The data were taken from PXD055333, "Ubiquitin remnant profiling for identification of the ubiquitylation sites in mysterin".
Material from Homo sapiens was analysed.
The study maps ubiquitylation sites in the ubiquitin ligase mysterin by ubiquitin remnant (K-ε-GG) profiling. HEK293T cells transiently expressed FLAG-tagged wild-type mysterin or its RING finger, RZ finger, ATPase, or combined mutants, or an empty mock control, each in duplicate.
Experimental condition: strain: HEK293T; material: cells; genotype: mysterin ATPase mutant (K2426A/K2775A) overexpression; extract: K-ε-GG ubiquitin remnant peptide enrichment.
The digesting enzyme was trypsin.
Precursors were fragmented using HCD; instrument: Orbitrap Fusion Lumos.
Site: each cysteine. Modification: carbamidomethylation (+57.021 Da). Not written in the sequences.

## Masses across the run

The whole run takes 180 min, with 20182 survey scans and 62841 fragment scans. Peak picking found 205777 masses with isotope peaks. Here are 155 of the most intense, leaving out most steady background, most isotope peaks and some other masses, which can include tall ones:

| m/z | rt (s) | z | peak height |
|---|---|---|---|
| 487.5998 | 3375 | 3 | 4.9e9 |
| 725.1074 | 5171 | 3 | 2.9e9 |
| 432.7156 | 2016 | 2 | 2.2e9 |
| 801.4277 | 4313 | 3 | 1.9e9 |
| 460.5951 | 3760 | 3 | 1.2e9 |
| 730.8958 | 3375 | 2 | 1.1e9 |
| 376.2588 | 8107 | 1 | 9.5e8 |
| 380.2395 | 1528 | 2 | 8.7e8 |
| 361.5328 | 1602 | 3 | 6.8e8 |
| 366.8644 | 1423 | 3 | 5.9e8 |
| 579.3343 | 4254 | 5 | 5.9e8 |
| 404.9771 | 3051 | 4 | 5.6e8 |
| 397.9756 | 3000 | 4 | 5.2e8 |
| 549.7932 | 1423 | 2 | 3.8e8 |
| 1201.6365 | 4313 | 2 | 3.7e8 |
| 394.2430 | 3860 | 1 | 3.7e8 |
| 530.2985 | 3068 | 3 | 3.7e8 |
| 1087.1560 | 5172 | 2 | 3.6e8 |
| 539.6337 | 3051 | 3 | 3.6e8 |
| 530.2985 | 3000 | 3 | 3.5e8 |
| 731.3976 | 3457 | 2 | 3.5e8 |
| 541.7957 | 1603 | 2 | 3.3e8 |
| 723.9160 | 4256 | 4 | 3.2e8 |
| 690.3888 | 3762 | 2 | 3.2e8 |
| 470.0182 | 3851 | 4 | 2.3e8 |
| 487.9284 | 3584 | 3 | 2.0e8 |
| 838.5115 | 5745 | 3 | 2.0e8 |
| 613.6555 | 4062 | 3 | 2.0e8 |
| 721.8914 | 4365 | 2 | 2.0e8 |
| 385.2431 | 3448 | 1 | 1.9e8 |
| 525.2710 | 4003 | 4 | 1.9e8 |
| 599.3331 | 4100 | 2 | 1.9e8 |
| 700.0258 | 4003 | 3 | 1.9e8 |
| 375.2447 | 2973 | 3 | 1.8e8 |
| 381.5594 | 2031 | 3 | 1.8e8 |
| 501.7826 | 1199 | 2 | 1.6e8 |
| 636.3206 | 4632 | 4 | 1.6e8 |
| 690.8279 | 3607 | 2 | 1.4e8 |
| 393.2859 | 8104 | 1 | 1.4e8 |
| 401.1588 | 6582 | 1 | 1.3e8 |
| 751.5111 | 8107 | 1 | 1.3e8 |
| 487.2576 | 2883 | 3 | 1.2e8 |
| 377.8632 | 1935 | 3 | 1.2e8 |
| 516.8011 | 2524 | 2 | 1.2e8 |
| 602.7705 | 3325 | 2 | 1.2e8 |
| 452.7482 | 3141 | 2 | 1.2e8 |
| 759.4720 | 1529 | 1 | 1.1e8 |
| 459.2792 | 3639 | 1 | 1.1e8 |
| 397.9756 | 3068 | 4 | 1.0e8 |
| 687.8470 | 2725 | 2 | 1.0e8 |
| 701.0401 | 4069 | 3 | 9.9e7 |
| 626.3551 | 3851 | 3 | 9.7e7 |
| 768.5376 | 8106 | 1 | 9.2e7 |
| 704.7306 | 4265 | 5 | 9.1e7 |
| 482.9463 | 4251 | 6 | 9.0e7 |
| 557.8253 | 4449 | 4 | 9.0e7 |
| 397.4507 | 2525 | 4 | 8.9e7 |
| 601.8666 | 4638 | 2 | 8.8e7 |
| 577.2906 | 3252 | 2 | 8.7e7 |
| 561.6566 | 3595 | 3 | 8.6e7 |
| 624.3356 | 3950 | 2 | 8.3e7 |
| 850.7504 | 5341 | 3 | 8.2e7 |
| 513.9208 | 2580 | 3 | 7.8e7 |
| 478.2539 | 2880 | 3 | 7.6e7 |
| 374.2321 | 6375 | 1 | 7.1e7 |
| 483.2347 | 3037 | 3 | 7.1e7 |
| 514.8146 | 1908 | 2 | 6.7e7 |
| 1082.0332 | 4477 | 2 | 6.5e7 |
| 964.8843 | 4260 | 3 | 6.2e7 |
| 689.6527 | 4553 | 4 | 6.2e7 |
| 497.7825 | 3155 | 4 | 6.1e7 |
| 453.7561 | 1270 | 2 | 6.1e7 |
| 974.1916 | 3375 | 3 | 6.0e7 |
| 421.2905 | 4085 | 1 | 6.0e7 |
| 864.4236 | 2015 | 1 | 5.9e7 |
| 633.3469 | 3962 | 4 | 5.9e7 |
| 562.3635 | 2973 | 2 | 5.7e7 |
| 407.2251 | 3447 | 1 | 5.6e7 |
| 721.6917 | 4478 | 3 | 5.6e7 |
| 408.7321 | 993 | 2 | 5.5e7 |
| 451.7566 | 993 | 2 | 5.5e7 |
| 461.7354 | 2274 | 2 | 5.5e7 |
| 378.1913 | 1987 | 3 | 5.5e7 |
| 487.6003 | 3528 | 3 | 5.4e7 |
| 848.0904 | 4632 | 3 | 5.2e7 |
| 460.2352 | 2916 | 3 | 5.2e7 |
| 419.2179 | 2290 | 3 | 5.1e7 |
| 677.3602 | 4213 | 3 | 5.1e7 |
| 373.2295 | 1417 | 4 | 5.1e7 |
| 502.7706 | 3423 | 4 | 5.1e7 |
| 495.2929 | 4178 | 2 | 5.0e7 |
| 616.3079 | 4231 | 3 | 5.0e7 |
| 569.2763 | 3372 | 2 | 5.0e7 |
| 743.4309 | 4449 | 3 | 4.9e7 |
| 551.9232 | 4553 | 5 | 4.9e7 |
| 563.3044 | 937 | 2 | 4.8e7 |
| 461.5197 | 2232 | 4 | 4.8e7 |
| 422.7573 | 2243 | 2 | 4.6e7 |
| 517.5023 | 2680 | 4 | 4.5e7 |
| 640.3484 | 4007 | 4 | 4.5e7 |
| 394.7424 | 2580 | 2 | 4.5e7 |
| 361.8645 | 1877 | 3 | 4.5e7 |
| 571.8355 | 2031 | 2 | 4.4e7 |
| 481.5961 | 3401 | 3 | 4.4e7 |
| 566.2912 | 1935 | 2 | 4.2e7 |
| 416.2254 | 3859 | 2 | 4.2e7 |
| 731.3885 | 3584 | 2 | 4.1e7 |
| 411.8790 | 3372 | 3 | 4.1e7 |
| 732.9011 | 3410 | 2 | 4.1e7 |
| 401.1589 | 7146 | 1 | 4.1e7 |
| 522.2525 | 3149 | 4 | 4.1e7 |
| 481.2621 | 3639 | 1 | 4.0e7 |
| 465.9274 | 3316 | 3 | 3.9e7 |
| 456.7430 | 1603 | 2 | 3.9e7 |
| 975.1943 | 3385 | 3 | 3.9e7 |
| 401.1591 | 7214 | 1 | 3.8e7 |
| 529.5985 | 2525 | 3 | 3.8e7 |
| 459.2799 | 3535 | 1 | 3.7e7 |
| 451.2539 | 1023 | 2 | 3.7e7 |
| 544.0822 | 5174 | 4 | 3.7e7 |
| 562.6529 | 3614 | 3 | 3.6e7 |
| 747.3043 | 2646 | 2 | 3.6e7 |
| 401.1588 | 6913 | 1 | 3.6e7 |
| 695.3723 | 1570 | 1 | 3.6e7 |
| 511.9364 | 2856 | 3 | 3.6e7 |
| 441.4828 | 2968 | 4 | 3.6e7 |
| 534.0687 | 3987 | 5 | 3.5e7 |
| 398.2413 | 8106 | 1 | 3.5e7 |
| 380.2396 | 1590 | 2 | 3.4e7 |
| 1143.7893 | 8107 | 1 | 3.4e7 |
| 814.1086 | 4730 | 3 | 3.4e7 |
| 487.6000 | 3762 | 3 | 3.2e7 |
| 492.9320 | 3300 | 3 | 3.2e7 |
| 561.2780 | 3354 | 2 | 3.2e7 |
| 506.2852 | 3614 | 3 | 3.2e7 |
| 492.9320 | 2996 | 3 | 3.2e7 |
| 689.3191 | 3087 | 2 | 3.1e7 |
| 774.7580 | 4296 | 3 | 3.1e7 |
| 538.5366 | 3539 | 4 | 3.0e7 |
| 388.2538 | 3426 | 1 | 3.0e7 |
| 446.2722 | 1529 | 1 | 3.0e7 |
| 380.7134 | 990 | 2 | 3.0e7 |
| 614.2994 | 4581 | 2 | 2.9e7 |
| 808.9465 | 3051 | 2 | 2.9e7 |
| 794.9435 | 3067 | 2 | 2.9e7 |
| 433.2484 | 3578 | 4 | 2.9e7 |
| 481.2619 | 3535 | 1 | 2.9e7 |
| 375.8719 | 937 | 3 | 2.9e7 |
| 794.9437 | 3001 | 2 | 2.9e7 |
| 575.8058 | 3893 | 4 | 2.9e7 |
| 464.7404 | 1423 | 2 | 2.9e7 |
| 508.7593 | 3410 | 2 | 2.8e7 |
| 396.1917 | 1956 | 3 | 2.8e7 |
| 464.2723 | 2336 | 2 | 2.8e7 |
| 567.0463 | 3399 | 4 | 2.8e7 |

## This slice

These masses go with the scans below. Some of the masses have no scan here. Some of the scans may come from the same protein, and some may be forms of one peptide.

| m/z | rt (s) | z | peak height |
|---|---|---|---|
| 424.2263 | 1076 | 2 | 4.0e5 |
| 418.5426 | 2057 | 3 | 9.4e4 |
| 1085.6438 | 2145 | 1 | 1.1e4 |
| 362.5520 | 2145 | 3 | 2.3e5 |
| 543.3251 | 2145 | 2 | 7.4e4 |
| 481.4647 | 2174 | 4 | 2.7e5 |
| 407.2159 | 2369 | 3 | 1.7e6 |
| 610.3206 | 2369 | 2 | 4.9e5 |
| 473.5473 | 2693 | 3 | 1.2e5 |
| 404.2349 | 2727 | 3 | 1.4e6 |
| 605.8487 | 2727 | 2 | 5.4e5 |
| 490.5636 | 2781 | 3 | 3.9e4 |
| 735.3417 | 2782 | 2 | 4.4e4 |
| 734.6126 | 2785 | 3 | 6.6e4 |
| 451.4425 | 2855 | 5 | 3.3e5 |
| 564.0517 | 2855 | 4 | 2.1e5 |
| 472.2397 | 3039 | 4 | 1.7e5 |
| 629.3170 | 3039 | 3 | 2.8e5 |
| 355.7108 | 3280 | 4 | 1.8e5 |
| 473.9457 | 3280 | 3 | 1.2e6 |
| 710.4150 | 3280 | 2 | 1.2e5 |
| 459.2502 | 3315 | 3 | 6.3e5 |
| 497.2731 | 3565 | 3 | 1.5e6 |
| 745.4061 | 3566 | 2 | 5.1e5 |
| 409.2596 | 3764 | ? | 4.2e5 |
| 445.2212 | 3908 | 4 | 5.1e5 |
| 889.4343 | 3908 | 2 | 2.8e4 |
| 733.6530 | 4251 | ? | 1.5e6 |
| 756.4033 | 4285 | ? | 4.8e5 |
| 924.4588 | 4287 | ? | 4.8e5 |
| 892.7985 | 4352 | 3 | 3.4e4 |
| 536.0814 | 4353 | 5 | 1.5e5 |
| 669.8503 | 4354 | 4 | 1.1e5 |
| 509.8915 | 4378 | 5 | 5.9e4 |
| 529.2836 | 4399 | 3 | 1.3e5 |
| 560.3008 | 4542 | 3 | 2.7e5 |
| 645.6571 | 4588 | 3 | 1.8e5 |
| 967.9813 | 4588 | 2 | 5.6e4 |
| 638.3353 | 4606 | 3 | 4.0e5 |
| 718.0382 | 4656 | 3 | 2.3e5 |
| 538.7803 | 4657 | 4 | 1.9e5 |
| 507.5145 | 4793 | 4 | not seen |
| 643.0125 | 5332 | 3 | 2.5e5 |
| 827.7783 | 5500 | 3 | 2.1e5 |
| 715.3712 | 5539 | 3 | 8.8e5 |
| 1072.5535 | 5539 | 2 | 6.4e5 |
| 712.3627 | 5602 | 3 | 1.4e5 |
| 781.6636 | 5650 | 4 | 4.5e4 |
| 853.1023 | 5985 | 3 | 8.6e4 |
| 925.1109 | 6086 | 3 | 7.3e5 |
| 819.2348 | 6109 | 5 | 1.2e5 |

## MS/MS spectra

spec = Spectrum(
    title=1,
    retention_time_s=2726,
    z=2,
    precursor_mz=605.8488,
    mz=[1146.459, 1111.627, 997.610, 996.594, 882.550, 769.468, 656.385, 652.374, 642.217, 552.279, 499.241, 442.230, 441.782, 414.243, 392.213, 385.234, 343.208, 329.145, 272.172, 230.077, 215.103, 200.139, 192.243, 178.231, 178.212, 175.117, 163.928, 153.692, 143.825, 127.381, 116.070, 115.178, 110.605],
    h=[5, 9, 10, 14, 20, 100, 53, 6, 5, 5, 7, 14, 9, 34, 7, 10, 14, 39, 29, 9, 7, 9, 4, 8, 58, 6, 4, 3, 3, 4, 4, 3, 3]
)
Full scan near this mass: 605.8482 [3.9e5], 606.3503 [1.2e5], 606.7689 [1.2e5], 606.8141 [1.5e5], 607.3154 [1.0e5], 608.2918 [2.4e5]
Sequences that fit:
#1 VDNIIK(gg)AAPR 0.99
From: T-complex protein 1 subunit beta (CCT2, P78371)
Labelled peaks: [(175.117, "y1"), (215.103, "b2"), (230.077, "DN internal"), (272.172, "y2"), (329.145, "b3"), (343.208, "y3"), (385.234, "y6^2"), (414.243, "y4"), (441.782, "y7^2"), (442.230, "b4"), (656.385, "y5"), (769.468, "y6"), (882.550, "y7"), (996.594, "y8"), (1111.627, "y9")]

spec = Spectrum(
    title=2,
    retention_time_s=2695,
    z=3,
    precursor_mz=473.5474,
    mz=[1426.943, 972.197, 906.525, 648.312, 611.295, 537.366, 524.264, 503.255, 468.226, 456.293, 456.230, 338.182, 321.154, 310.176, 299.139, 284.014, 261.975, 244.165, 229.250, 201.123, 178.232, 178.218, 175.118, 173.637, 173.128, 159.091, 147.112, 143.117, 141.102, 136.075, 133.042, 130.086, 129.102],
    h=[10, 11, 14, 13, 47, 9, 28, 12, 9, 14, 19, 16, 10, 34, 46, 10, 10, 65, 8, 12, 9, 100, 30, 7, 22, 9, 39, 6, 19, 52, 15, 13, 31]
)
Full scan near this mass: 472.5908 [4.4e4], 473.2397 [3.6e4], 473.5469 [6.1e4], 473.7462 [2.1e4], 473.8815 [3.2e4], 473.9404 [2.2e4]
Sequences that fit:
#1 QK(gg)GGYCSWYR 0.99
From: Metalloproteinase inhibitor 3 (TIMP3, P35625)
Labelled peaks: [(133.042, "imm C(cam)"), (136.075, "imm Y"), (159.091, "imm W"), (175.118, "y1"), (321.154, "y2-NH3"), (338.182, "y2"), (468.226, "b4-NH3"), (524.264, "y3"), (611.295, "y4"), (648.312, "b5")]

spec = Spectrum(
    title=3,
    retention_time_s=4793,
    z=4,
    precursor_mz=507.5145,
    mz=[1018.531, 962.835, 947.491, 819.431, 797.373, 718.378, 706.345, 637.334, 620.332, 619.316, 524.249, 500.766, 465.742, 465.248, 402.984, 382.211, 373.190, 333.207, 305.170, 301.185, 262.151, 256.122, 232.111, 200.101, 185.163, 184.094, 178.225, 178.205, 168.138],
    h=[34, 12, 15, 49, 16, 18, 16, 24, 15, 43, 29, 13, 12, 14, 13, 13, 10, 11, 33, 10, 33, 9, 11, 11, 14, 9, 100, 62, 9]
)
Sequences that fit:
#1 SLHDALCVLAQTVK(gg)DSR 0.99
From: T-complex protein 1 subunit beta (CCT2, P78371)
Labelled peaks: [(200.101, "AQ internal"), (262.151, "y2"), (373.190, "LCV internal"), (465.248, "y7-H2O^2"), (465.742, "y7-NH3^2"), (500.766, "y8-H2O^2"), (524.249, "b5"), (619.316, "y4"), (637.334, "b6"), (718.378, "y5"), (797.373, "b7"), (819.431, "y6"), (947.491, "y7"), (1018.531, "y8")]

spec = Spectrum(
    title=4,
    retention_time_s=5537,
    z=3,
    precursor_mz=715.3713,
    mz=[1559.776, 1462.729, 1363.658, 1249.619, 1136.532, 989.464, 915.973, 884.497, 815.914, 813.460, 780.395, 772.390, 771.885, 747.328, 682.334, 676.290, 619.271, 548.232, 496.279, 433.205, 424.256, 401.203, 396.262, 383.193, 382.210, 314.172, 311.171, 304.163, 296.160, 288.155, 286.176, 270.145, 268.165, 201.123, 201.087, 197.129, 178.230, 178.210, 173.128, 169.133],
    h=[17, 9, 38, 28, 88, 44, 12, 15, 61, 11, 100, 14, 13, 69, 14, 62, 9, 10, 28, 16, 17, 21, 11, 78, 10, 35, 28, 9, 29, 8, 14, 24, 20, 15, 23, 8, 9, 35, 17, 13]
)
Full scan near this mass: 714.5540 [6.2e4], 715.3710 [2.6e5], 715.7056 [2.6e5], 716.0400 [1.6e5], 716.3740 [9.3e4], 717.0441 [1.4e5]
Sequences that fit:
#1 (ac)-ASLSLAPVNIFK(gg)AGADEER 0.99
From: T-complex protein 1 subunit beta (CCT2, P78371)
Labelled peaks: [(169.133, "PV-CO internal"), (173.128, "SL-CO internal"), (197.129, "PV internal"), (201.087, "b2"), (201.123, "SL internal"), (268.165, "APV internal"), (270.145, "SLS-H2O internal"), (286.176, "a3"), (288.155, "SLS internal"), (296.160, "b3-H2O"), (304.163, "y2"), (311.171, "PVN internal"), (314.172, "b3"), (382.210, "APVN internal"), (383.193, "b4-H2O"), (401.203, "b4"), (424.256, "PVNI internal"), (433.205, "y3"), (496.279, "b5-H2O"), (548.232, "y4"), (619.271, "y5"), (676.290, "y6"), (682.334, "y11^2"), (747.328, "y7"), (771.885, "y13-NH3^2"), (772.390, "y13-NH3^2 13C"), (780.395, "y13^2"), (813.460, "PVNIFK(gg) internal"), (815.914, "y14^2"), (915.973, "y16^2"), (989.464, "y8"), (1136.532, "y9"), (1249.619, "y10"), (1363.658, "y11"), (1462.729, "y12"), (1559.776, "y13")]

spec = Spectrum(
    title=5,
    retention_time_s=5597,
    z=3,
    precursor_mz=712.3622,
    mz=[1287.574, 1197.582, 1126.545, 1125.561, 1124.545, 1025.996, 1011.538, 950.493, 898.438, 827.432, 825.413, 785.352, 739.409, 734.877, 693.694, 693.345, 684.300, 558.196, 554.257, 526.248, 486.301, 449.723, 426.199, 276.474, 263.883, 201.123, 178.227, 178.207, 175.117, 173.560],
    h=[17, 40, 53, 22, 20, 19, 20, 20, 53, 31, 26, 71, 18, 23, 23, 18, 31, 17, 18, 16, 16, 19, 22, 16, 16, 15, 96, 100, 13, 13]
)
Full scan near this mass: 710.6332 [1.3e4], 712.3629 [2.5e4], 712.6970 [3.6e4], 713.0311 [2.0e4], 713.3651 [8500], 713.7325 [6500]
Sequences that fit:
#1 (pyro)-QEK(gg)ALSAIADLLTNEHER 0.99
From: Catenin delta-1 (CTNND1, O60716)
Labelled peaks: [(175.117, "y1"), (201.123, "LS internal"), (449.723, "y7^2"), (554.257, "b4"), (684.300, "y5"), (734.877, "y13^2"), (785.352, "y6"), (825.413, "b7"), (898.438, "y7"), (1011.538, "y8"), (1124.545, "b10"), (1126.545, "y9"), (1197.582, "y10")]

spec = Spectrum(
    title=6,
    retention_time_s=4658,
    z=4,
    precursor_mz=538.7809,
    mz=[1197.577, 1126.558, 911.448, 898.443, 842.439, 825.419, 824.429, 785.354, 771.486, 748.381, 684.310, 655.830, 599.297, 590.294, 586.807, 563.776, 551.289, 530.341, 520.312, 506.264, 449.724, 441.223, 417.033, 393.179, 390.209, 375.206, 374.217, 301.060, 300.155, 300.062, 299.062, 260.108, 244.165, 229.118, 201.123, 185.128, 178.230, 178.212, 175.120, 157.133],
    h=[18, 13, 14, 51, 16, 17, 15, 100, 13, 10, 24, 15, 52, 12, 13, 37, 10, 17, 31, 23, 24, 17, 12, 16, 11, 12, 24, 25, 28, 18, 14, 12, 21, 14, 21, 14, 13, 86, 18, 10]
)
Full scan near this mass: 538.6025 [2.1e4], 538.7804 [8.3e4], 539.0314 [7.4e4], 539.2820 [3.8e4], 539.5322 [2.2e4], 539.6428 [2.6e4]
Against scan 5, this peptide measures about 17.03 Da heavier. Shared peaks include that scan's y1, y5, y6, y7, y7^2, y9 and y10. Shifted by that mass: scan 5's b7 to 842.439.
Sequences that fit:
#1 QEK(gg)ALSAIADLLTNEHER 0.99
From: Catenin delta-1 (CTNND1, O60716)
Labelled peaks: [(157.133, "AL-CO internal"), (175.120, "y1"), (185.128, "AL internal"), (201.123, "LS internal"), (229.118, "DL internal"), (300.155, "y7^3"), (393.179, "y6^2"), (441.223, "y3"), (449.724, "y7^2"), (506.264, "y8^2"), (563.776, "y9^2"), (590.294, "y10-H2O^2"), (599.297, "y10^2"), (655.830, "y11^2"), (684.310, "y5"), (785.354, "y6"), (824.429, "b7-H2O"), (825.419, "b7-NH3"), (842.439, "b7"), (898.443, "y7"), (1126.558, "y9"), (1197.577, "y10")]

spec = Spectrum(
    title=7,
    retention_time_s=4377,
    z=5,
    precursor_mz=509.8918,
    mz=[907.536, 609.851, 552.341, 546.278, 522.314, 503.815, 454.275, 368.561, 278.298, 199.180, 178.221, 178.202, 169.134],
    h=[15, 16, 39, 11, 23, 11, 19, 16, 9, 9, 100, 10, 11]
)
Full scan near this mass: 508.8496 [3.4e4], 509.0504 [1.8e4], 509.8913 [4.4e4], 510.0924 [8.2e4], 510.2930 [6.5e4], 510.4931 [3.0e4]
Sequences that fit:
#1 ILK(gg)QSMTLNLADPVGSLKPHLR 0.60
#2 anything else 0.40
From: Transcription factor Jun (JUN, P05412), if the peptide is right
Labelled peaks: [(199.180, "a2"), (368.561, "y10^3"), (454.275, "y8^2"), (503.815, "y9^2"), (522.314, "y4"), (552.341, "y10^2"), (609.851, "y11^2"), (907.536, "y8")]

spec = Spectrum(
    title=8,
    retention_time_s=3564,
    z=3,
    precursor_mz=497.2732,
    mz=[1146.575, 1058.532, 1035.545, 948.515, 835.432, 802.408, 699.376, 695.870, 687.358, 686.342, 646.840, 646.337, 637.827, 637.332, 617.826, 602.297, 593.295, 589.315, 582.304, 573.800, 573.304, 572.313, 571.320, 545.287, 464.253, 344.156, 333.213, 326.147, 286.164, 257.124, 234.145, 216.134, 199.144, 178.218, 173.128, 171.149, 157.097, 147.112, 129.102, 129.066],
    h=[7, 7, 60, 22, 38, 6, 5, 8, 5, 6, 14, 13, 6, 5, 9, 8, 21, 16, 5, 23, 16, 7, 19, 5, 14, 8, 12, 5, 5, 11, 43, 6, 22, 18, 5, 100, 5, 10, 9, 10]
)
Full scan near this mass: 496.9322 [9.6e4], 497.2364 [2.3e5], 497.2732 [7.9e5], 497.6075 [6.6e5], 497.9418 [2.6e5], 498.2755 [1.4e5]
Sequences that fit:
#1 VVGAQSLK(gg)EMVSK 0.99
From: 6-phosphogluconate dehydrogenase, decarboxylating (PGD, P52209)
Labelled peaks: [(129.066, "GA internal"), (129.102, "y1-H2O"), (147.112, "y1"), (157.097, "VG internal"), (171.149, "a2"), (199.144, "b2"), (216.134, "y2-H2O"), (234.145, "y2"), (257.124, "GAQ internal"), (333.213, "y3"), (344.156, "GAQS internal"), (464.253, "y4"), (571.320, "QSLK(gg) internal"), (573.304, "y9-H2O^2"), (573.800, "y9-NH3^2"), (582.304, "y9^2"), (593.295, "y5"), (602.297, "K(gg)EMV internal"), (617.826, "y10^2"), (637.332, "y11-H2O^2"), (637.827, "y11-NH3^2"), (646.337, "y11^2"), (646.840, "y11^2 13C"), (687.358, "y12-NH3^2"), (695.870, "y12^2"), (835.432, "y6"), (948.515, "y7"), (1035.545, "y8"), (1146.575, "y9-NH3")]

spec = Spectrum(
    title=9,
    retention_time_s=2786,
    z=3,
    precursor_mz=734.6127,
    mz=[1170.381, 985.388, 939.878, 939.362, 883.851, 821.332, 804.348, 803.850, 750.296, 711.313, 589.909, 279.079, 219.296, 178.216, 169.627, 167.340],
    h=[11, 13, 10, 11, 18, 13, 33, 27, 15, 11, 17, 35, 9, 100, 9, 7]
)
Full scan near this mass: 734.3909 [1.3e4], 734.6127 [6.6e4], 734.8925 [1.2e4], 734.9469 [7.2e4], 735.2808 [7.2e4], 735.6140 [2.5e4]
Sequences that fit: no reliable match

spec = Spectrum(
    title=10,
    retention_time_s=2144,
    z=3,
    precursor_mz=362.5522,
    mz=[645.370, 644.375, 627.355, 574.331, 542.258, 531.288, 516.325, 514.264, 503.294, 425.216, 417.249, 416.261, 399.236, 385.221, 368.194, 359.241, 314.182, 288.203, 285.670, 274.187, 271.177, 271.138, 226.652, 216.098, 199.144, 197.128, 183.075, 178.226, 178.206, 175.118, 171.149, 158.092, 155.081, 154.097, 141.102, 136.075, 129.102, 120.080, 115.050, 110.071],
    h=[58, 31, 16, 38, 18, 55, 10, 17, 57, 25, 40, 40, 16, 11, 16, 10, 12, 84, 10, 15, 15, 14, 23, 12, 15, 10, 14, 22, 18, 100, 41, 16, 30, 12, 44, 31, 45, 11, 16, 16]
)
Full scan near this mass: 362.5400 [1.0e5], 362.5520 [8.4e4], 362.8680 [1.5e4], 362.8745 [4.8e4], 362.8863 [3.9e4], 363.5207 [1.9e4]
Sequences that fit:
#1 VVK(gg)AASGALR 0.99
From: Catenin delta-1 (CTNND1, O60716)
Labelled peaks: [(158.092, "y1-NH3"), (171.149, "a2"), (175.118, "y1"), (199.144, "b2"), (216.098, "ASG internal"), (271.177, "y2-NH3"), (288.203, "y2"), (314.182, "y7-H2O^2"), (359.241, "y3"), (385.221, "K(gg)AA internal"), (399.236, "y4-NH3"), (416.261, "y4"), (503.294, "y5"), (574.331, "y6"), (627.355, "y7-H2O"), (645.370, "y7")]

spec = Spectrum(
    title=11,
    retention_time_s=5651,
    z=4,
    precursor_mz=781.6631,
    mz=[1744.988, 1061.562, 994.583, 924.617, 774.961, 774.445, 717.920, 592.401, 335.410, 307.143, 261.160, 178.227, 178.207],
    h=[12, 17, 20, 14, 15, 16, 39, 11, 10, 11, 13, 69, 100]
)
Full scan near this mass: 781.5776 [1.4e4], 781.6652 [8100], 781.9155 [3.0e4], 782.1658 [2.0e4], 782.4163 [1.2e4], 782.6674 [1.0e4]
Sequences that fit:
#1 FLDGNELTLADCNLLPK(gg)LHIVQVVCK 0.60
#2 anything else 0.40
From: Chloride intracellular channel protein 1 (CLIC1, O00299), if the peptide is right
Labelled peaks: [(261.160, "b2"), (307.143, "y2"), (717.920, "y11^2"), (774.445, "y12^2")]

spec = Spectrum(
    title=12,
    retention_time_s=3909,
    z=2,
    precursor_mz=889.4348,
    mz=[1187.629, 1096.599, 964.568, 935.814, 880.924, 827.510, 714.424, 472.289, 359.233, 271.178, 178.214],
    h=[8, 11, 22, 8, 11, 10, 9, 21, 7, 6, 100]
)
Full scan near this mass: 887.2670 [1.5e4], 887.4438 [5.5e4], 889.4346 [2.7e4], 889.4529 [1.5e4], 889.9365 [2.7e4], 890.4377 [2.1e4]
Sequences that fit:
#1 GGFCNFMHLK(gg)PISR 0.90
From: Splicing factor U2AF 35 kDa subunit (U2AF1, Q01081)
Labelled peaks: [(472.289, "y4"), (714.424, "y5"), (827.510, "y6"), (880.924, "p-NH3^2"), (964.568, "y7")]

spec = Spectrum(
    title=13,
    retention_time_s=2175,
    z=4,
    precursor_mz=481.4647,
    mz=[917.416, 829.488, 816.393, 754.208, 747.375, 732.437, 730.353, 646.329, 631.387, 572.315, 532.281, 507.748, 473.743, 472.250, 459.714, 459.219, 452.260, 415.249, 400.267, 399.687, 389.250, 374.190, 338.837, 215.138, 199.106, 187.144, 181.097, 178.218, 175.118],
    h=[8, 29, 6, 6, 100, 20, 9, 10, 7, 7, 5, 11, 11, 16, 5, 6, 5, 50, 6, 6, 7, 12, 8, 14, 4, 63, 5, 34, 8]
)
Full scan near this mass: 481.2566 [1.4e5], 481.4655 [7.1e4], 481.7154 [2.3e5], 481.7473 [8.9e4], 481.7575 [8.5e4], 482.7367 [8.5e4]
Sequences that fit:
#1 YK(gg)DDADSPTEDGDKPR 0.90
From: E3 ubiquitin-protein ligase MGRN1 (MGRN1, O60291)
Labelled peaks: [(175.118, "y1"), (338.837, "y9^3"), (399.687, "y7-H2O^2"), (400.267, "y3"), (459.219, "y8^2"), (507.748, "y9^2"), (572.315, "y5"), (816.393, "y7"), (917.416, "y8")]

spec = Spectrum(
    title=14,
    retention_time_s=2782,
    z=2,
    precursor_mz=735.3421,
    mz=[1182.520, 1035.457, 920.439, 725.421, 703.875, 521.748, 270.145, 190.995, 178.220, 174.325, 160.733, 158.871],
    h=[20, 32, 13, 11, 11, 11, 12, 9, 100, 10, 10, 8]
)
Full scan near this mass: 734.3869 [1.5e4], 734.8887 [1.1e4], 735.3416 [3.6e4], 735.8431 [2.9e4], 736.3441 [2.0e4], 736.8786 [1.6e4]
Sequences that fit:
#1 SSIFDADEEK(gg)SK 0.85
#2 SSIFDADEEKSK(gg) 0.05
The doubt is over which residue is modified.
From: ADP-ribosylation factor-binding protein GGA2 (GGA2, Q9UJY4)
Labelled peaks under the best match: [(270.145, "b3-H2O"), (920.439, "y7"), (1035.457, "y8"), (1182.520, "y9")]

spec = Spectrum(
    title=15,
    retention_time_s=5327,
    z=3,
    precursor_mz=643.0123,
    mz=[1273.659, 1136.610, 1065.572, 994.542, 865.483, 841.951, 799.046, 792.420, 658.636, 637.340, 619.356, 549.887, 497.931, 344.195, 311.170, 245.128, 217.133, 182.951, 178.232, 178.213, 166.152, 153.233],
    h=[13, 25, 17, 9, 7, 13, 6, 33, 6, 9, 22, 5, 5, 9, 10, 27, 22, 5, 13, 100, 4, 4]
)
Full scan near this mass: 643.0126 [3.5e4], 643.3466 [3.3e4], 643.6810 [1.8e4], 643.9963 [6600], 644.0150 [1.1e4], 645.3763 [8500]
Sequences that fit:
#1 PFVPNVHAAEFVPSFLR 0.90
From: Isoform 2 of Eukaryotic peptide chain release factor GTP-binding subunit ERF3A (GSPT1, P15170-2) (or a close relative)
Labelled peaks: [(217.133, "a2"), (245.128, "b2"), (311.170, "VPN internal"), (344.195, "b3"), (619.356, "y5"), (637.340, "y11^2"), (792.420, "y14^2"), (841.951, "y15^2"), (865.483, "y7"), (994.542, "y8"), (1065.572, "y9"), (1136.610, "y10"), (1273.659, "y11")]

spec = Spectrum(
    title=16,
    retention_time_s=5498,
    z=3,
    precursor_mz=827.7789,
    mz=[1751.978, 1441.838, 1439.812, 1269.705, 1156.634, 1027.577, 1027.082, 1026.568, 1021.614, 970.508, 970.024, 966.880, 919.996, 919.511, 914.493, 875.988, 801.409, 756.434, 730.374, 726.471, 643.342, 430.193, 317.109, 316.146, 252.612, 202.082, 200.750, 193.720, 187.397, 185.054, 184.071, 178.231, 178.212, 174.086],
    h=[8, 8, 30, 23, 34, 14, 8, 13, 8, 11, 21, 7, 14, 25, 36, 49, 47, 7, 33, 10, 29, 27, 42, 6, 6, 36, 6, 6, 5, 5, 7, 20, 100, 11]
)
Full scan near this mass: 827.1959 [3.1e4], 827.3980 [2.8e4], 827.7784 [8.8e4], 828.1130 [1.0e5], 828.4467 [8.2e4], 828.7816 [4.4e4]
Sequences that fit:
#1 NSDLLTSPDVGLLK(gg)LASPELER 0.99
From: Transcription factor Jun (JUN, P05412)
Labelled peaks: [(174.086, "a2"), (184.071, "b2-H2O"), (185.054, "b2-NH3"), (202.082, "b2"), (317.109, "b3"), (430.193, "b4"), (643.342, "y5"), (730.374, "y6"), (801.409, "y7"), (875.988, "y15^2"), (914.493, "y8"), (919.511, "y16^2"), (919.996, "b17^2"), (970.024, "y17^2"), (1026.568, "y18^2"), (1156.634, "y9"), (1269.705, "y10"), (1439.812, "y12")]

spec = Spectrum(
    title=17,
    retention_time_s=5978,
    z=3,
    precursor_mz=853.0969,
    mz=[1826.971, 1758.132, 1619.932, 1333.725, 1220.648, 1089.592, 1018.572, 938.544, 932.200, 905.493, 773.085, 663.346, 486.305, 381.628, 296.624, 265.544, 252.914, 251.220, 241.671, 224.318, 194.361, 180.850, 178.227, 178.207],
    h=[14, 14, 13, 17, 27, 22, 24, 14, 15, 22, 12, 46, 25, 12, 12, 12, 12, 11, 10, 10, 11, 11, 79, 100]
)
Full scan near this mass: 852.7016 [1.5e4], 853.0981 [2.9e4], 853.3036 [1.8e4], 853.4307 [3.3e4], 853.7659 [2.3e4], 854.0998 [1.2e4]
Sequences that fit:
#1 QTLFEDSFQQIMALK(gg)PYDLR 0.90
From: NEDD4-like E3 ubiquitin-protein ligase WWP1 (WWP1, Q9H0M0)
Labelled peaks: [(663.346, "y5"), (905.493, "y6"), (1018.572, "y7"), (1089.592, "y8"), (1220.648, "y9"), (1333.725, "y10")]

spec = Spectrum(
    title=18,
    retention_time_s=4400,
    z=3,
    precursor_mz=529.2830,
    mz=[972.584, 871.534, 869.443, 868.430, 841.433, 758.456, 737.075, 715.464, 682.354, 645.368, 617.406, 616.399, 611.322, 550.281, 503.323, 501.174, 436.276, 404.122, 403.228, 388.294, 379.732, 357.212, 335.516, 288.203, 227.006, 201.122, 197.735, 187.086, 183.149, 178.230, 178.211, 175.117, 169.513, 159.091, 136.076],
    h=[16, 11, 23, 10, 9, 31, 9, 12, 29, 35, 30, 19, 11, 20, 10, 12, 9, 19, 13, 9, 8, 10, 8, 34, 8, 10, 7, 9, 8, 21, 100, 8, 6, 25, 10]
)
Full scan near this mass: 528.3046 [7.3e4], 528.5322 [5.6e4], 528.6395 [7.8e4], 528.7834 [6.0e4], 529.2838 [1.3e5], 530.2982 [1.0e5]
Sequences that fit:
#1 CDQPLTLLK(gg)DIR 0.99
From: Protein-L-histidine N-pros-methyltransferase (METTL9, Q9H1A3)
Labelled peaks: [(175.117, "y1"), (288.203, "y2"), (379.732, "y5^2"), (403.228, "y3"), (404.122, "b3"), (436.276, "y6^2"), (501.174, "b4"), (645.368, "y4"), (758.456, "y5"), (871.534, "y6"), (972.584, "y7")]

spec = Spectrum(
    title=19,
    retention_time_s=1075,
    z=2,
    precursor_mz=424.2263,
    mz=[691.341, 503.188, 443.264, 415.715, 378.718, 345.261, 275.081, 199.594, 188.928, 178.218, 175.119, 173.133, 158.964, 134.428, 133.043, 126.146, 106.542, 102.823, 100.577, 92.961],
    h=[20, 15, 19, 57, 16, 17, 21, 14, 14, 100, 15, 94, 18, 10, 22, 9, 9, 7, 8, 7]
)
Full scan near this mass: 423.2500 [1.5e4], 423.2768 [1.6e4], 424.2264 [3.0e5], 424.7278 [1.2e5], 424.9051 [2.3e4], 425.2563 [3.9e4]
Sequences that fit: no confident match

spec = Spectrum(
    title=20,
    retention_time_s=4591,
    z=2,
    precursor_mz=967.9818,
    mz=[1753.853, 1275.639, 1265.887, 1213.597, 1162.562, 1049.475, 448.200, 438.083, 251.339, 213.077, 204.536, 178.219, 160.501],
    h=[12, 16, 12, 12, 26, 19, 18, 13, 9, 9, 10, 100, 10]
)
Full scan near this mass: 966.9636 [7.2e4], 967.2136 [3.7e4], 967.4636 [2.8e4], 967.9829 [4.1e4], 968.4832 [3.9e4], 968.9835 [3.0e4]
Sequences that fit:
#1 LGSCK(gg)LIEEVMIGEDK 0.90
From: T-complex protein 1 subunit beta (CCT2, P78371)
Labelled peaks: [(448.200, "y4"), (1049.475, "y9"), (1162.562, "y10"), (1275.639, "y11")]

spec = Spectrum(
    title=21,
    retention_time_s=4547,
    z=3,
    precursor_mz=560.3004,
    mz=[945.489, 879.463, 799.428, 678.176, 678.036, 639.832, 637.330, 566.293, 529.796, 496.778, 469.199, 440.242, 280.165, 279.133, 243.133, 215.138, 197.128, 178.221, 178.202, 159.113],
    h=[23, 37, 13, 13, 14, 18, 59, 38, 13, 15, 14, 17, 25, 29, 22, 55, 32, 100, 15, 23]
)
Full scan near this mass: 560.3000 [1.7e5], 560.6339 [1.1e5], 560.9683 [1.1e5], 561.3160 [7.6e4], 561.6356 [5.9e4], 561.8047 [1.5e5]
Sequences that fit:
#1 EIIEAMLK(gg)AYQQK 0.90
From: Lysosome membrane protein 2 (SCARB2, Q14108)
Labelled peaks: [(215.138, "a2"), (243.133, "b2"), (440.242, "y6^2"), (496.778, "y7^2"), (566.293, "y4"), (637.330, "y5"), (879.463, "y6")]

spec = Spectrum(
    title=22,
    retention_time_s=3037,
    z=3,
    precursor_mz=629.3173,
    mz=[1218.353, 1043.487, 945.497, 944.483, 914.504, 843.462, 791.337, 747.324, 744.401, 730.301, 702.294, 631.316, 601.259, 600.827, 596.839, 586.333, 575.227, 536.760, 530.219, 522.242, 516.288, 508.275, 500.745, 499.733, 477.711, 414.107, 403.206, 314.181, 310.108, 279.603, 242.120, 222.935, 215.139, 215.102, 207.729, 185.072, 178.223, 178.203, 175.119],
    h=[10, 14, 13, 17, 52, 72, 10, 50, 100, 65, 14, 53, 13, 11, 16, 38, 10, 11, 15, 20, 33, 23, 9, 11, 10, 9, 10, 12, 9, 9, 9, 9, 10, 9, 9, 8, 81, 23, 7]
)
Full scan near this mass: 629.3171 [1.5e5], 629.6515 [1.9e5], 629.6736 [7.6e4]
Sequences that fit:
#1 REEDAEK(gg)AVIDLNNR 0.99
From: Splicing factor U2AF 35 kDa subunit (U2AF1, Q01081)
Labelled peaks: [(175.119, "y1"), (314.181, "K(gg)A internal"), (403.206, "y3"), (477.711, "b7-H2O^2"), (516.288, "y4"), (522.242, "b8^2"), (530.219, "b4"), (601.259, "b5"), (631.316, "y5"), (730.301, "b6"), (744.401, "y6"), (843.462, "y7"), (914.504, "y8"), (1043.487, "b8")]

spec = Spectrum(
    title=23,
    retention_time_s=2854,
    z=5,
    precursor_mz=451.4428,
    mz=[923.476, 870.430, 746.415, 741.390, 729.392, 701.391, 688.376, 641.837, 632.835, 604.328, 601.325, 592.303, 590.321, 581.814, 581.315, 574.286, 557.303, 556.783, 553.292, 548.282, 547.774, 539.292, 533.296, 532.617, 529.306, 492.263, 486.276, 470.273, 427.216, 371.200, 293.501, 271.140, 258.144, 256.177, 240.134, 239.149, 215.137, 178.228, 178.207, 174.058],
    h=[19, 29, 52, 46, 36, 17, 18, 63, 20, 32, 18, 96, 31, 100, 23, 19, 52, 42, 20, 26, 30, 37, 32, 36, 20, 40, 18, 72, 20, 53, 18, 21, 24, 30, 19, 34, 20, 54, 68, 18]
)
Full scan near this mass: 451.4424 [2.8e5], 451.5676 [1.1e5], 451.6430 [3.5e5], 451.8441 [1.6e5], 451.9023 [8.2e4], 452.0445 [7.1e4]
Sequences that fit:
#1 VRVDSTAK(gg)VAEIEHAEKEK 0.99
From: T-complex protein 1 subunit beta (CCT2, P78371)
Labelled peaks: [(239.149, "b2-NH3"), (256.177, "b2"), (258.144, "y2-H2O"), (371.200, "y6^2"), (470.273, "b4"), (486.276, "b8^2"), (492.263, "y8^2"), (529.306, "a5"), (532.617, "y13^3"), (533.296, "y4"), (539.292, "b5-H2O"), (547.774, "y9-H2O^2"), (556.783, "y9^2"), (557.303, "b5"), (592.303, "y10^2"), (604.328, "y5"), (632.835, "y11-H2O^2"), (641.837, "y11^2"), (701.391, "a7"), (729.392, "b7"), (741.390, "y6"), (870.430, "y7")]

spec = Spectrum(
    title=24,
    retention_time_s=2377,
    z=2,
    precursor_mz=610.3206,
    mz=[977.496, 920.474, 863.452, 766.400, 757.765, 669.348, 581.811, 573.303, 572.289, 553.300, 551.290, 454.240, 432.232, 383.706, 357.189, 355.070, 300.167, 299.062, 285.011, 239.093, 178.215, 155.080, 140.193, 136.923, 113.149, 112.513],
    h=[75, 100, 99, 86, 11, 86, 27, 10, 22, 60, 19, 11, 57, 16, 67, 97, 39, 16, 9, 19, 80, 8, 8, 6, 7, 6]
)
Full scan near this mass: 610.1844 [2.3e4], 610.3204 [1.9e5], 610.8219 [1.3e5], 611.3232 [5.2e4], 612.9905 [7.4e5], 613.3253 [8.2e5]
Sequences that fit:
#1 K(gg)GGPPPPNWR 0.99
From: Catenin delta-1 (CTNND1, O60716)
Labelled peaks: [(155.080, "GP internal"), (300.167, "b2"), (357.189, "b3"), (383.706, "y6^2"), (432.232, "y7^2"), (454.240, "b4"), (551.290, "b5"), (572.289, "y4"), (669.348, "y5"), (766.400, "y6"), (863.452, "y7"), (920.474, "y8"), (977.496, "y9")]

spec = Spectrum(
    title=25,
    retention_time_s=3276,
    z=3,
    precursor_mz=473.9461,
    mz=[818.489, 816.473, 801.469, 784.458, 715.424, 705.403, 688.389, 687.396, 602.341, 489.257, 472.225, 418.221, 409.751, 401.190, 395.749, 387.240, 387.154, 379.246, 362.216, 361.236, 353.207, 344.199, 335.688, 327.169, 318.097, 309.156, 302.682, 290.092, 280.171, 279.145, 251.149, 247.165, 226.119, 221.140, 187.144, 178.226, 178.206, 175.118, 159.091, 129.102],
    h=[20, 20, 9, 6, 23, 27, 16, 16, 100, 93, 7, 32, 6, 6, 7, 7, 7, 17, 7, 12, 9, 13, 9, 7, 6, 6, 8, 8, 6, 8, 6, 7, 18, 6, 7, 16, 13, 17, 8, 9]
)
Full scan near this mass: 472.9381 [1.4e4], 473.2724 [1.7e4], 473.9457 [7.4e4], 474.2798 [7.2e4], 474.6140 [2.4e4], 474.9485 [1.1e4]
Sequences that fit:
#1 KIHPQTIIAGWR 0.99
From: T-complex protein 1 subunit beta (CCT2, P78371)
Labelled peaks: [(159.091, "imm W"), (175.118, "y1"), (226.119, "PQ internal"), (251.149, "IH internal"), (302.682, "b5^2"), (309.156, "PQT-H2O internal"), (327.169, "PQT internal"), (344.199, "b6-H2O^2"), (353.207, "b6^2"), (361.236, "b3-H2O"), (362.216, "b3-NH3"), (379.246, "b3"), (401.190, "y3-NH3"), (409.751, "b7^2"), (418.221, "y3"), (472.225, "y4-NH3"), (489.257, "y4"), (602.341, "y5"), (687.396, "b6-H2O"), (705.403, "b6"), (715.424, "y6"), (801.469, "b7-NH3"), (816.473, "y7"), (818.489, "b7")]

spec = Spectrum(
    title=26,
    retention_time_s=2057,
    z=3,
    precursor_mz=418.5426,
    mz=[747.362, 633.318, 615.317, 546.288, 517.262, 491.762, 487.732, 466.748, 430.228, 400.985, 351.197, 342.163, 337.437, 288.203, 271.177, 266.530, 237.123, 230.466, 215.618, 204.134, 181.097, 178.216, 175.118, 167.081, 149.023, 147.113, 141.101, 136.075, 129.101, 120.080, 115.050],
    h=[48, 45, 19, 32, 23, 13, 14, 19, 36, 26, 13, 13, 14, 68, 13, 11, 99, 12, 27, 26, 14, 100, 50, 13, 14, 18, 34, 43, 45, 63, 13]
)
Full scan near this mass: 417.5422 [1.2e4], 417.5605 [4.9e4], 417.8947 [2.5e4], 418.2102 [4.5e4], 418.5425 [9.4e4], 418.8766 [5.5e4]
Sequences that fit:
#1 TYK(gg)NSEELR 0.90
From: Proteasome inhibitor PI31 subunit (PSMF1, Q92530)
Labelled peaks: [(136.075, "imm Y"), (175.118, "y1"), (237.123, "a2"), (271.177, "y2-NH3"), (288.203, "y2"), (546.288, "y4"), (633.318, "y5"), (747.362, "y6")]

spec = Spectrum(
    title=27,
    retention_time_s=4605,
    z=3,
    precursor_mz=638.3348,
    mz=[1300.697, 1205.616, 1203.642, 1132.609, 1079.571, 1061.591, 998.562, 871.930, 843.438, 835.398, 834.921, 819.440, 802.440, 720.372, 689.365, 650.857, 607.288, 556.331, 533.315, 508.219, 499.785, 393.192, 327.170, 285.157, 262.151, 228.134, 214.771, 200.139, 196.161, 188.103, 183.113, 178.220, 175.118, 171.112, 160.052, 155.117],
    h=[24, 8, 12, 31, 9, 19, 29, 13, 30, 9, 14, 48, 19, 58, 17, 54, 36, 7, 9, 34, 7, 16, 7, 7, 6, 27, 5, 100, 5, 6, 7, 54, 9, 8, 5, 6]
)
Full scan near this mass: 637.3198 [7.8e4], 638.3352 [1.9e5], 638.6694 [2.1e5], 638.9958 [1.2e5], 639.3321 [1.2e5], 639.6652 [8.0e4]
Sequences that fit:
#1 NIGVDNPAAK(gg)VLVDMSR 0.99
From: T-complex protein 1 subunit beta (CCT2, P78371)
Labelled peaks: [(171.112, "IG internal"), (175.118, "y1"), (200.139, "a2"), (228.134, "b2"), (262.151, "y2"), (285.157, "b3"), (393.192, "y3"), (508.219, "y4"), (607.288, "y5"), (650.857, "y11^2"), (720.372, "y6"), (819.440, "y7"), (834.921, "y15-NH3^2"), (835.398, "b9-NH3"), (843.438, "y15^2"), (1061.591, "y8"), (1132.609, "y9"), (1203.642, "y10"), (1300.697, "y11")]

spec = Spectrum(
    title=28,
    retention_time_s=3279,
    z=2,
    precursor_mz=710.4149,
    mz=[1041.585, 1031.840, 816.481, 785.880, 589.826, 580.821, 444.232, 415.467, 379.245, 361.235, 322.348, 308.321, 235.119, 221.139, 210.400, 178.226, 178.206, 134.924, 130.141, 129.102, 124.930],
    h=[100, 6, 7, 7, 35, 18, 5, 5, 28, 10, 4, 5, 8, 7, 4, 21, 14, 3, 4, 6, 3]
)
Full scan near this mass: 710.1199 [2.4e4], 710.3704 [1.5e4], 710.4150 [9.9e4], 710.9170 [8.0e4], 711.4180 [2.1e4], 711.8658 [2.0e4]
Sequences that fit:
#1 KIHPQTIIAGWR 0.90
From: T-complex protein 1 subunit beta (CCT2, P78371)
Labelled peaks: [(235.119, "HP internal"), (361.235, "b3-H2O"), (379.245, "b3"), (580.821, "y10-H2O^2"), (589.826, "y10^2"), (816.481, "y7"), (1041.585, "y9")]

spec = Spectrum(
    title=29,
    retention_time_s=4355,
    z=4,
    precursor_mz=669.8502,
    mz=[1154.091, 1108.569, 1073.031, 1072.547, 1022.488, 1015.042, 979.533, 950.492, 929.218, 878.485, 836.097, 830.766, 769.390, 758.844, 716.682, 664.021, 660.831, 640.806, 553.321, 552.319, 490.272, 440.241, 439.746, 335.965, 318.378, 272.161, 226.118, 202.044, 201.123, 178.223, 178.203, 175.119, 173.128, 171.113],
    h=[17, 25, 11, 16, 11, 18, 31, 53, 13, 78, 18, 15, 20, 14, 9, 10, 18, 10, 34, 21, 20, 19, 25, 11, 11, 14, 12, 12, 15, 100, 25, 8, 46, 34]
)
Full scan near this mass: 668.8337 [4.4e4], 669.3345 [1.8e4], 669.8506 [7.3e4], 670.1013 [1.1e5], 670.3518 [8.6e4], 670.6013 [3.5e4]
Sequences that fit:
#1 AVTVYDKPASFFK(gg)ETPLDLQHR 0.85
#2 anything else 0.15
From: Chitobiosyldiphosphodolichol beta-mannosyltransferase (ALG1, Q9BT22)
Labelled peaks: [(171.113, "b2"), (173.128, "VT-CO internal"), (175.119, "y1"), (201.123, "VT internal"), (272.161, "b3"), (439.746, "y7^2"), (440.241, "y3"), (490.272, "y8^2"), (553.321, "y4"), (769.390, "y18^3"), (836.097, "y20^3"), (878.485, "y7"), (950.492, "y15^2"), (979.533, "y8"), (1108.569, "y9")]

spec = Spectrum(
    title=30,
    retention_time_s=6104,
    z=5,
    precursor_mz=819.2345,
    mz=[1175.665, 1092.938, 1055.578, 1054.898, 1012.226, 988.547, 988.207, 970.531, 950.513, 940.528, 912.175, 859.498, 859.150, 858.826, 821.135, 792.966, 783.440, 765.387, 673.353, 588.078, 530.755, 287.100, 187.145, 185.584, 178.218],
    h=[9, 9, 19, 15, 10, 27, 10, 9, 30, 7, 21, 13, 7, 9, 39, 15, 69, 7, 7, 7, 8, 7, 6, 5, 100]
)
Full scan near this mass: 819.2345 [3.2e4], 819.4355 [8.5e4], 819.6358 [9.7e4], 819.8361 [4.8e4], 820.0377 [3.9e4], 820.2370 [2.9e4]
Sequences that fit: no peptide assigned

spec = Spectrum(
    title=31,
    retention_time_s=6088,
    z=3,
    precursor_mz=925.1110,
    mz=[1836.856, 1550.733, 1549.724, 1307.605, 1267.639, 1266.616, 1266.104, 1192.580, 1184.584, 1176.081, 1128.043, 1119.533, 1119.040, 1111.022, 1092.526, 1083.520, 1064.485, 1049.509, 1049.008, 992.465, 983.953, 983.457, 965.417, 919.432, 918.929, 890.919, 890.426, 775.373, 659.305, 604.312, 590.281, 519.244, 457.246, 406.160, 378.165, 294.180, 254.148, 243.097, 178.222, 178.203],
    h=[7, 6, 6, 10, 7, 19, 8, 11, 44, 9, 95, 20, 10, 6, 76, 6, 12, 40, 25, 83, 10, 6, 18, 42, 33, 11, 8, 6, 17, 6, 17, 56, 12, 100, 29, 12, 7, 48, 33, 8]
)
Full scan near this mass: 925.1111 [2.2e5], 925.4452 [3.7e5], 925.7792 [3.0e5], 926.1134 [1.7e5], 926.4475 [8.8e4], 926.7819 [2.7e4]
Sequences that fit:
#1 (ac)-AEYLASIFGTEK(gg)DKVNCSFYFK 0.98
From: Splicing factor U2AF 35 kDa subunit (U2AF1, Q01081) (or a close relative)
Labelled peaks: [(243.097, "b2"), (294.180, "y2"), (378.165, "a3"), (406.160, "b3"), (457.246, "y3"), (519.244, "b4"), (590.281, "b5"), (604.312, "y4"), (659.305, "b6-H2O"), (775.373, "y11^2"), (890.426, "y13^2"), (918.929, "y14^2"), (919.432, "p-NH3^3"), (965.417, "y7"), (983.457, "y15-H2O^2"), (983.953, "y15-NH3^2"), (992.465, "y15^2"), (1049.008, "y16^2"), (1049.509, "y16^2 13C"), (1064.485, "y8"), (1083.520, "y17-H2O^2"), (1092.526, "y17^2"), (1119.040, "y18-H2O^2"), (1119.533, "y18-NH3^2"), (1128.043, "y18^2"), (1176.081, "y19-NH3^2"), (1184.584, "y19^2"), (1192.580, "y9"), (1266.104, "y20^2"), (1266.616, "y20^2 13C"), (1307.605, "y10"), (1836.856, "y14")]

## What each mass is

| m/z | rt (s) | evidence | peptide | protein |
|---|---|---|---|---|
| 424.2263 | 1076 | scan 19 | unknown | - |
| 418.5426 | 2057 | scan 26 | TYK(gg)NSEELR | PSMF1 |
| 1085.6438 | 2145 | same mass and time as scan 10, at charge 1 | VVK(gg)AASGALR | CTNND1 |
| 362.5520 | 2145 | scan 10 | VVK(gg)AASGALR | CTNND1 |
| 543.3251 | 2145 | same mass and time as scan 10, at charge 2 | VVK(gg)AASGALR | CTNND1 |
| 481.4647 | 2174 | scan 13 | YK(gg)DDADSPTEDGDKPR | MGRN1 |
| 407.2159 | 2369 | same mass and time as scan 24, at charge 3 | K(gg)GGPPPPNWR | CTNND1 |
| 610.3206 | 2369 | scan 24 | K(gg)GGPPPPNWR | CTNND1 |
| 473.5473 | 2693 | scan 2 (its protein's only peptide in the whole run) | QK(gg)GGYCSWYR | TIMP3 (rests on one peptide) |
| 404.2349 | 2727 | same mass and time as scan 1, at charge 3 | VDNIIK(gg)AAPR | CCT2 |
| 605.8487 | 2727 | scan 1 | VDNIIK(gg)AAPR | CCT2 |
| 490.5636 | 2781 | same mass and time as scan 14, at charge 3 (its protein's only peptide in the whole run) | SSIFDADEEK(gg)SK (site uncertain) | GGA2 (rests on one peptide) |
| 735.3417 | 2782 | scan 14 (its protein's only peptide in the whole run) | SSIFDADEEK(gg)SK (site uncertain) | GGA2 (rests on one peptide) |
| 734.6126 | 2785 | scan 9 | unknown | - |
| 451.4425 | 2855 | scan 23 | VRVDSTAK(gg)VAEIEHAEKEK | CCT2 |
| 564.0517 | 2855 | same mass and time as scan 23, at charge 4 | VRVDSTAK(gg)VAEIEHAEKEK | CCT2 |
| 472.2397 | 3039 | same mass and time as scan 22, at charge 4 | REEDAEK(gg)AVIDLNNR | U2AF1 |
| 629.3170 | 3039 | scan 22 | REEDAEK(gg)AVIDLNNR | U2AF1 |
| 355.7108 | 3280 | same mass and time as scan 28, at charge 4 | KIHPQTIIAGWR | CCT2 |
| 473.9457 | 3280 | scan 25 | KIHPQTIIAGWR | CCT2 |
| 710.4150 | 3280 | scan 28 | KIHPQTIIAGWR | CCT2 |
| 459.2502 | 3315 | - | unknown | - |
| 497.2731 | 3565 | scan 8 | VVGAQSLK(gg)EMVSK | PGD |
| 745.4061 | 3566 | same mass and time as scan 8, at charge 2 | VVGAQSLK(gg)EMVSK | PGD |
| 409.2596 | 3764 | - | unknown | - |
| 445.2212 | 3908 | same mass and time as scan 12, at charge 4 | GGFCNFMHLK(gg)PISR | U2AF1 |
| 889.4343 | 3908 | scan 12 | GGFCNFMHLK(gg)PISR | U2AF1 |
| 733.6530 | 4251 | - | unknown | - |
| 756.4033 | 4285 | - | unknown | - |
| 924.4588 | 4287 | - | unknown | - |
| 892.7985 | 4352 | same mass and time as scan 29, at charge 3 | AVTVYDKPASFFK(gg)ETPLDLQHR | ALG1 |
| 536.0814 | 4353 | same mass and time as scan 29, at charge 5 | AVTVYDKPASFFK(gg)ETPLDLQHR | ALG1 |
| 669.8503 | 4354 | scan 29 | AVTVYDKPASFFK(gg)ETPLDLQHR | ALG1 |
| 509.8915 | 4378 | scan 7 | ILK(gg)QSMTLNLADPVGSLKPHLR (uncertain) | JUN, if the peptide is right |
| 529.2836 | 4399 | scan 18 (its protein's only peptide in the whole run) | CDQPLTLLK(gg)DIR | METTL9 (rests on one peptide) |
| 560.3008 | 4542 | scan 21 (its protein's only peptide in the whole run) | EIIEAMLK(gg)AYQQK | SCARB2 (rests on one peptide) |
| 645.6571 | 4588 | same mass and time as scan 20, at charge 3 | LGSCK(gg)LIEEVMIGEDK | CCT2 |
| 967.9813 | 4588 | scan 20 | LGSCK(gg)LIEEVMIGEDK | CCT2 |
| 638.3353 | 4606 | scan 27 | NIGVDNPAAK(gg)VLVDMSR | CCT2 |
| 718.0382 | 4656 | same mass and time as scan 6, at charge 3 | QEK(gg)ALSAIADLLTNEHER | CTNND1 |
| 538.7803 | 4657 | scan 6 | QEK(gg)ALSAIADLLTNEHER | CTNND1 |
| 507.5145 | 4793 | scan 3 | SLHDALCVLAQTVK(gg)DSR | CCT2 |
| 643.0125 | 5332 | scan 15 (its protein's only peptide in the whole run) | PFVPNVHAAEFVPSFLR | GSPT1 (or a close relative) (rests on one peptide) |
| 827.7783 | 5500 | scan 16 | NSDLLTSPDVGLLK(gg)LASPELER | JUN |
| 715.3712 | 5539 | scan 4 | (ac)-ASLSLAPVNIFK(gg)AGADEER | CCT2 |
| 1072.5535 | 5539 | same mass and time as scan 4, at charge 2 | (ac)-ASLSLAPVNIFK(gg)AGADEER | CCT2 |
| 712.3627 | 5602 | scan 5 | (pyro)-QEK(gg)ALSAIADLLTNEHER | CTNND1 |
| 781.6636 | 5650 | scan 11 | FLDGNELTLADCNLLPK(gg)LHIVQVVCK (uncertain) | CLIC1, if the peptide is right |
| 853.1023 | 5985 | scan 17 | QTLFEDSFQQIMALK(gg)PYDLR | WWP1 |
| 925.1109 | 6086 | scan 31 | (ac)-AEYLASIFGTEK(gg)DKVNCSFYFK | U2AF1 (or a close relative) |
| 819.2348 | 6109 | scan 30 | unknown | - |

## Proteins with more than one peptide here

- Scans 1, 3, 4, 20, 23, 25, 27 and 28: 7 peptides of T-complex protein 1 subunit beta (CCT2, P78371). These scans cover residues 2-20, 73-89, 120-131, 256-274, 343-358, 389-405 and 517-526 of its 535 residues.
- Scans 5, 6, 10 and 24: 3 peptides of Catenin delta-1 (CTNND1, O60716). These scans cover residues 355-364 and 708-735 of its 968 residues.
- Scans 12, 22 and 31: 3 peptides of Splicing factor U2AF 35 kDa subunit (U2AF1, Q01081). These scans cover residues 2-23, 119-133 and 166-179 of its 240 residues. 1 of the peptides could also come from a close relative.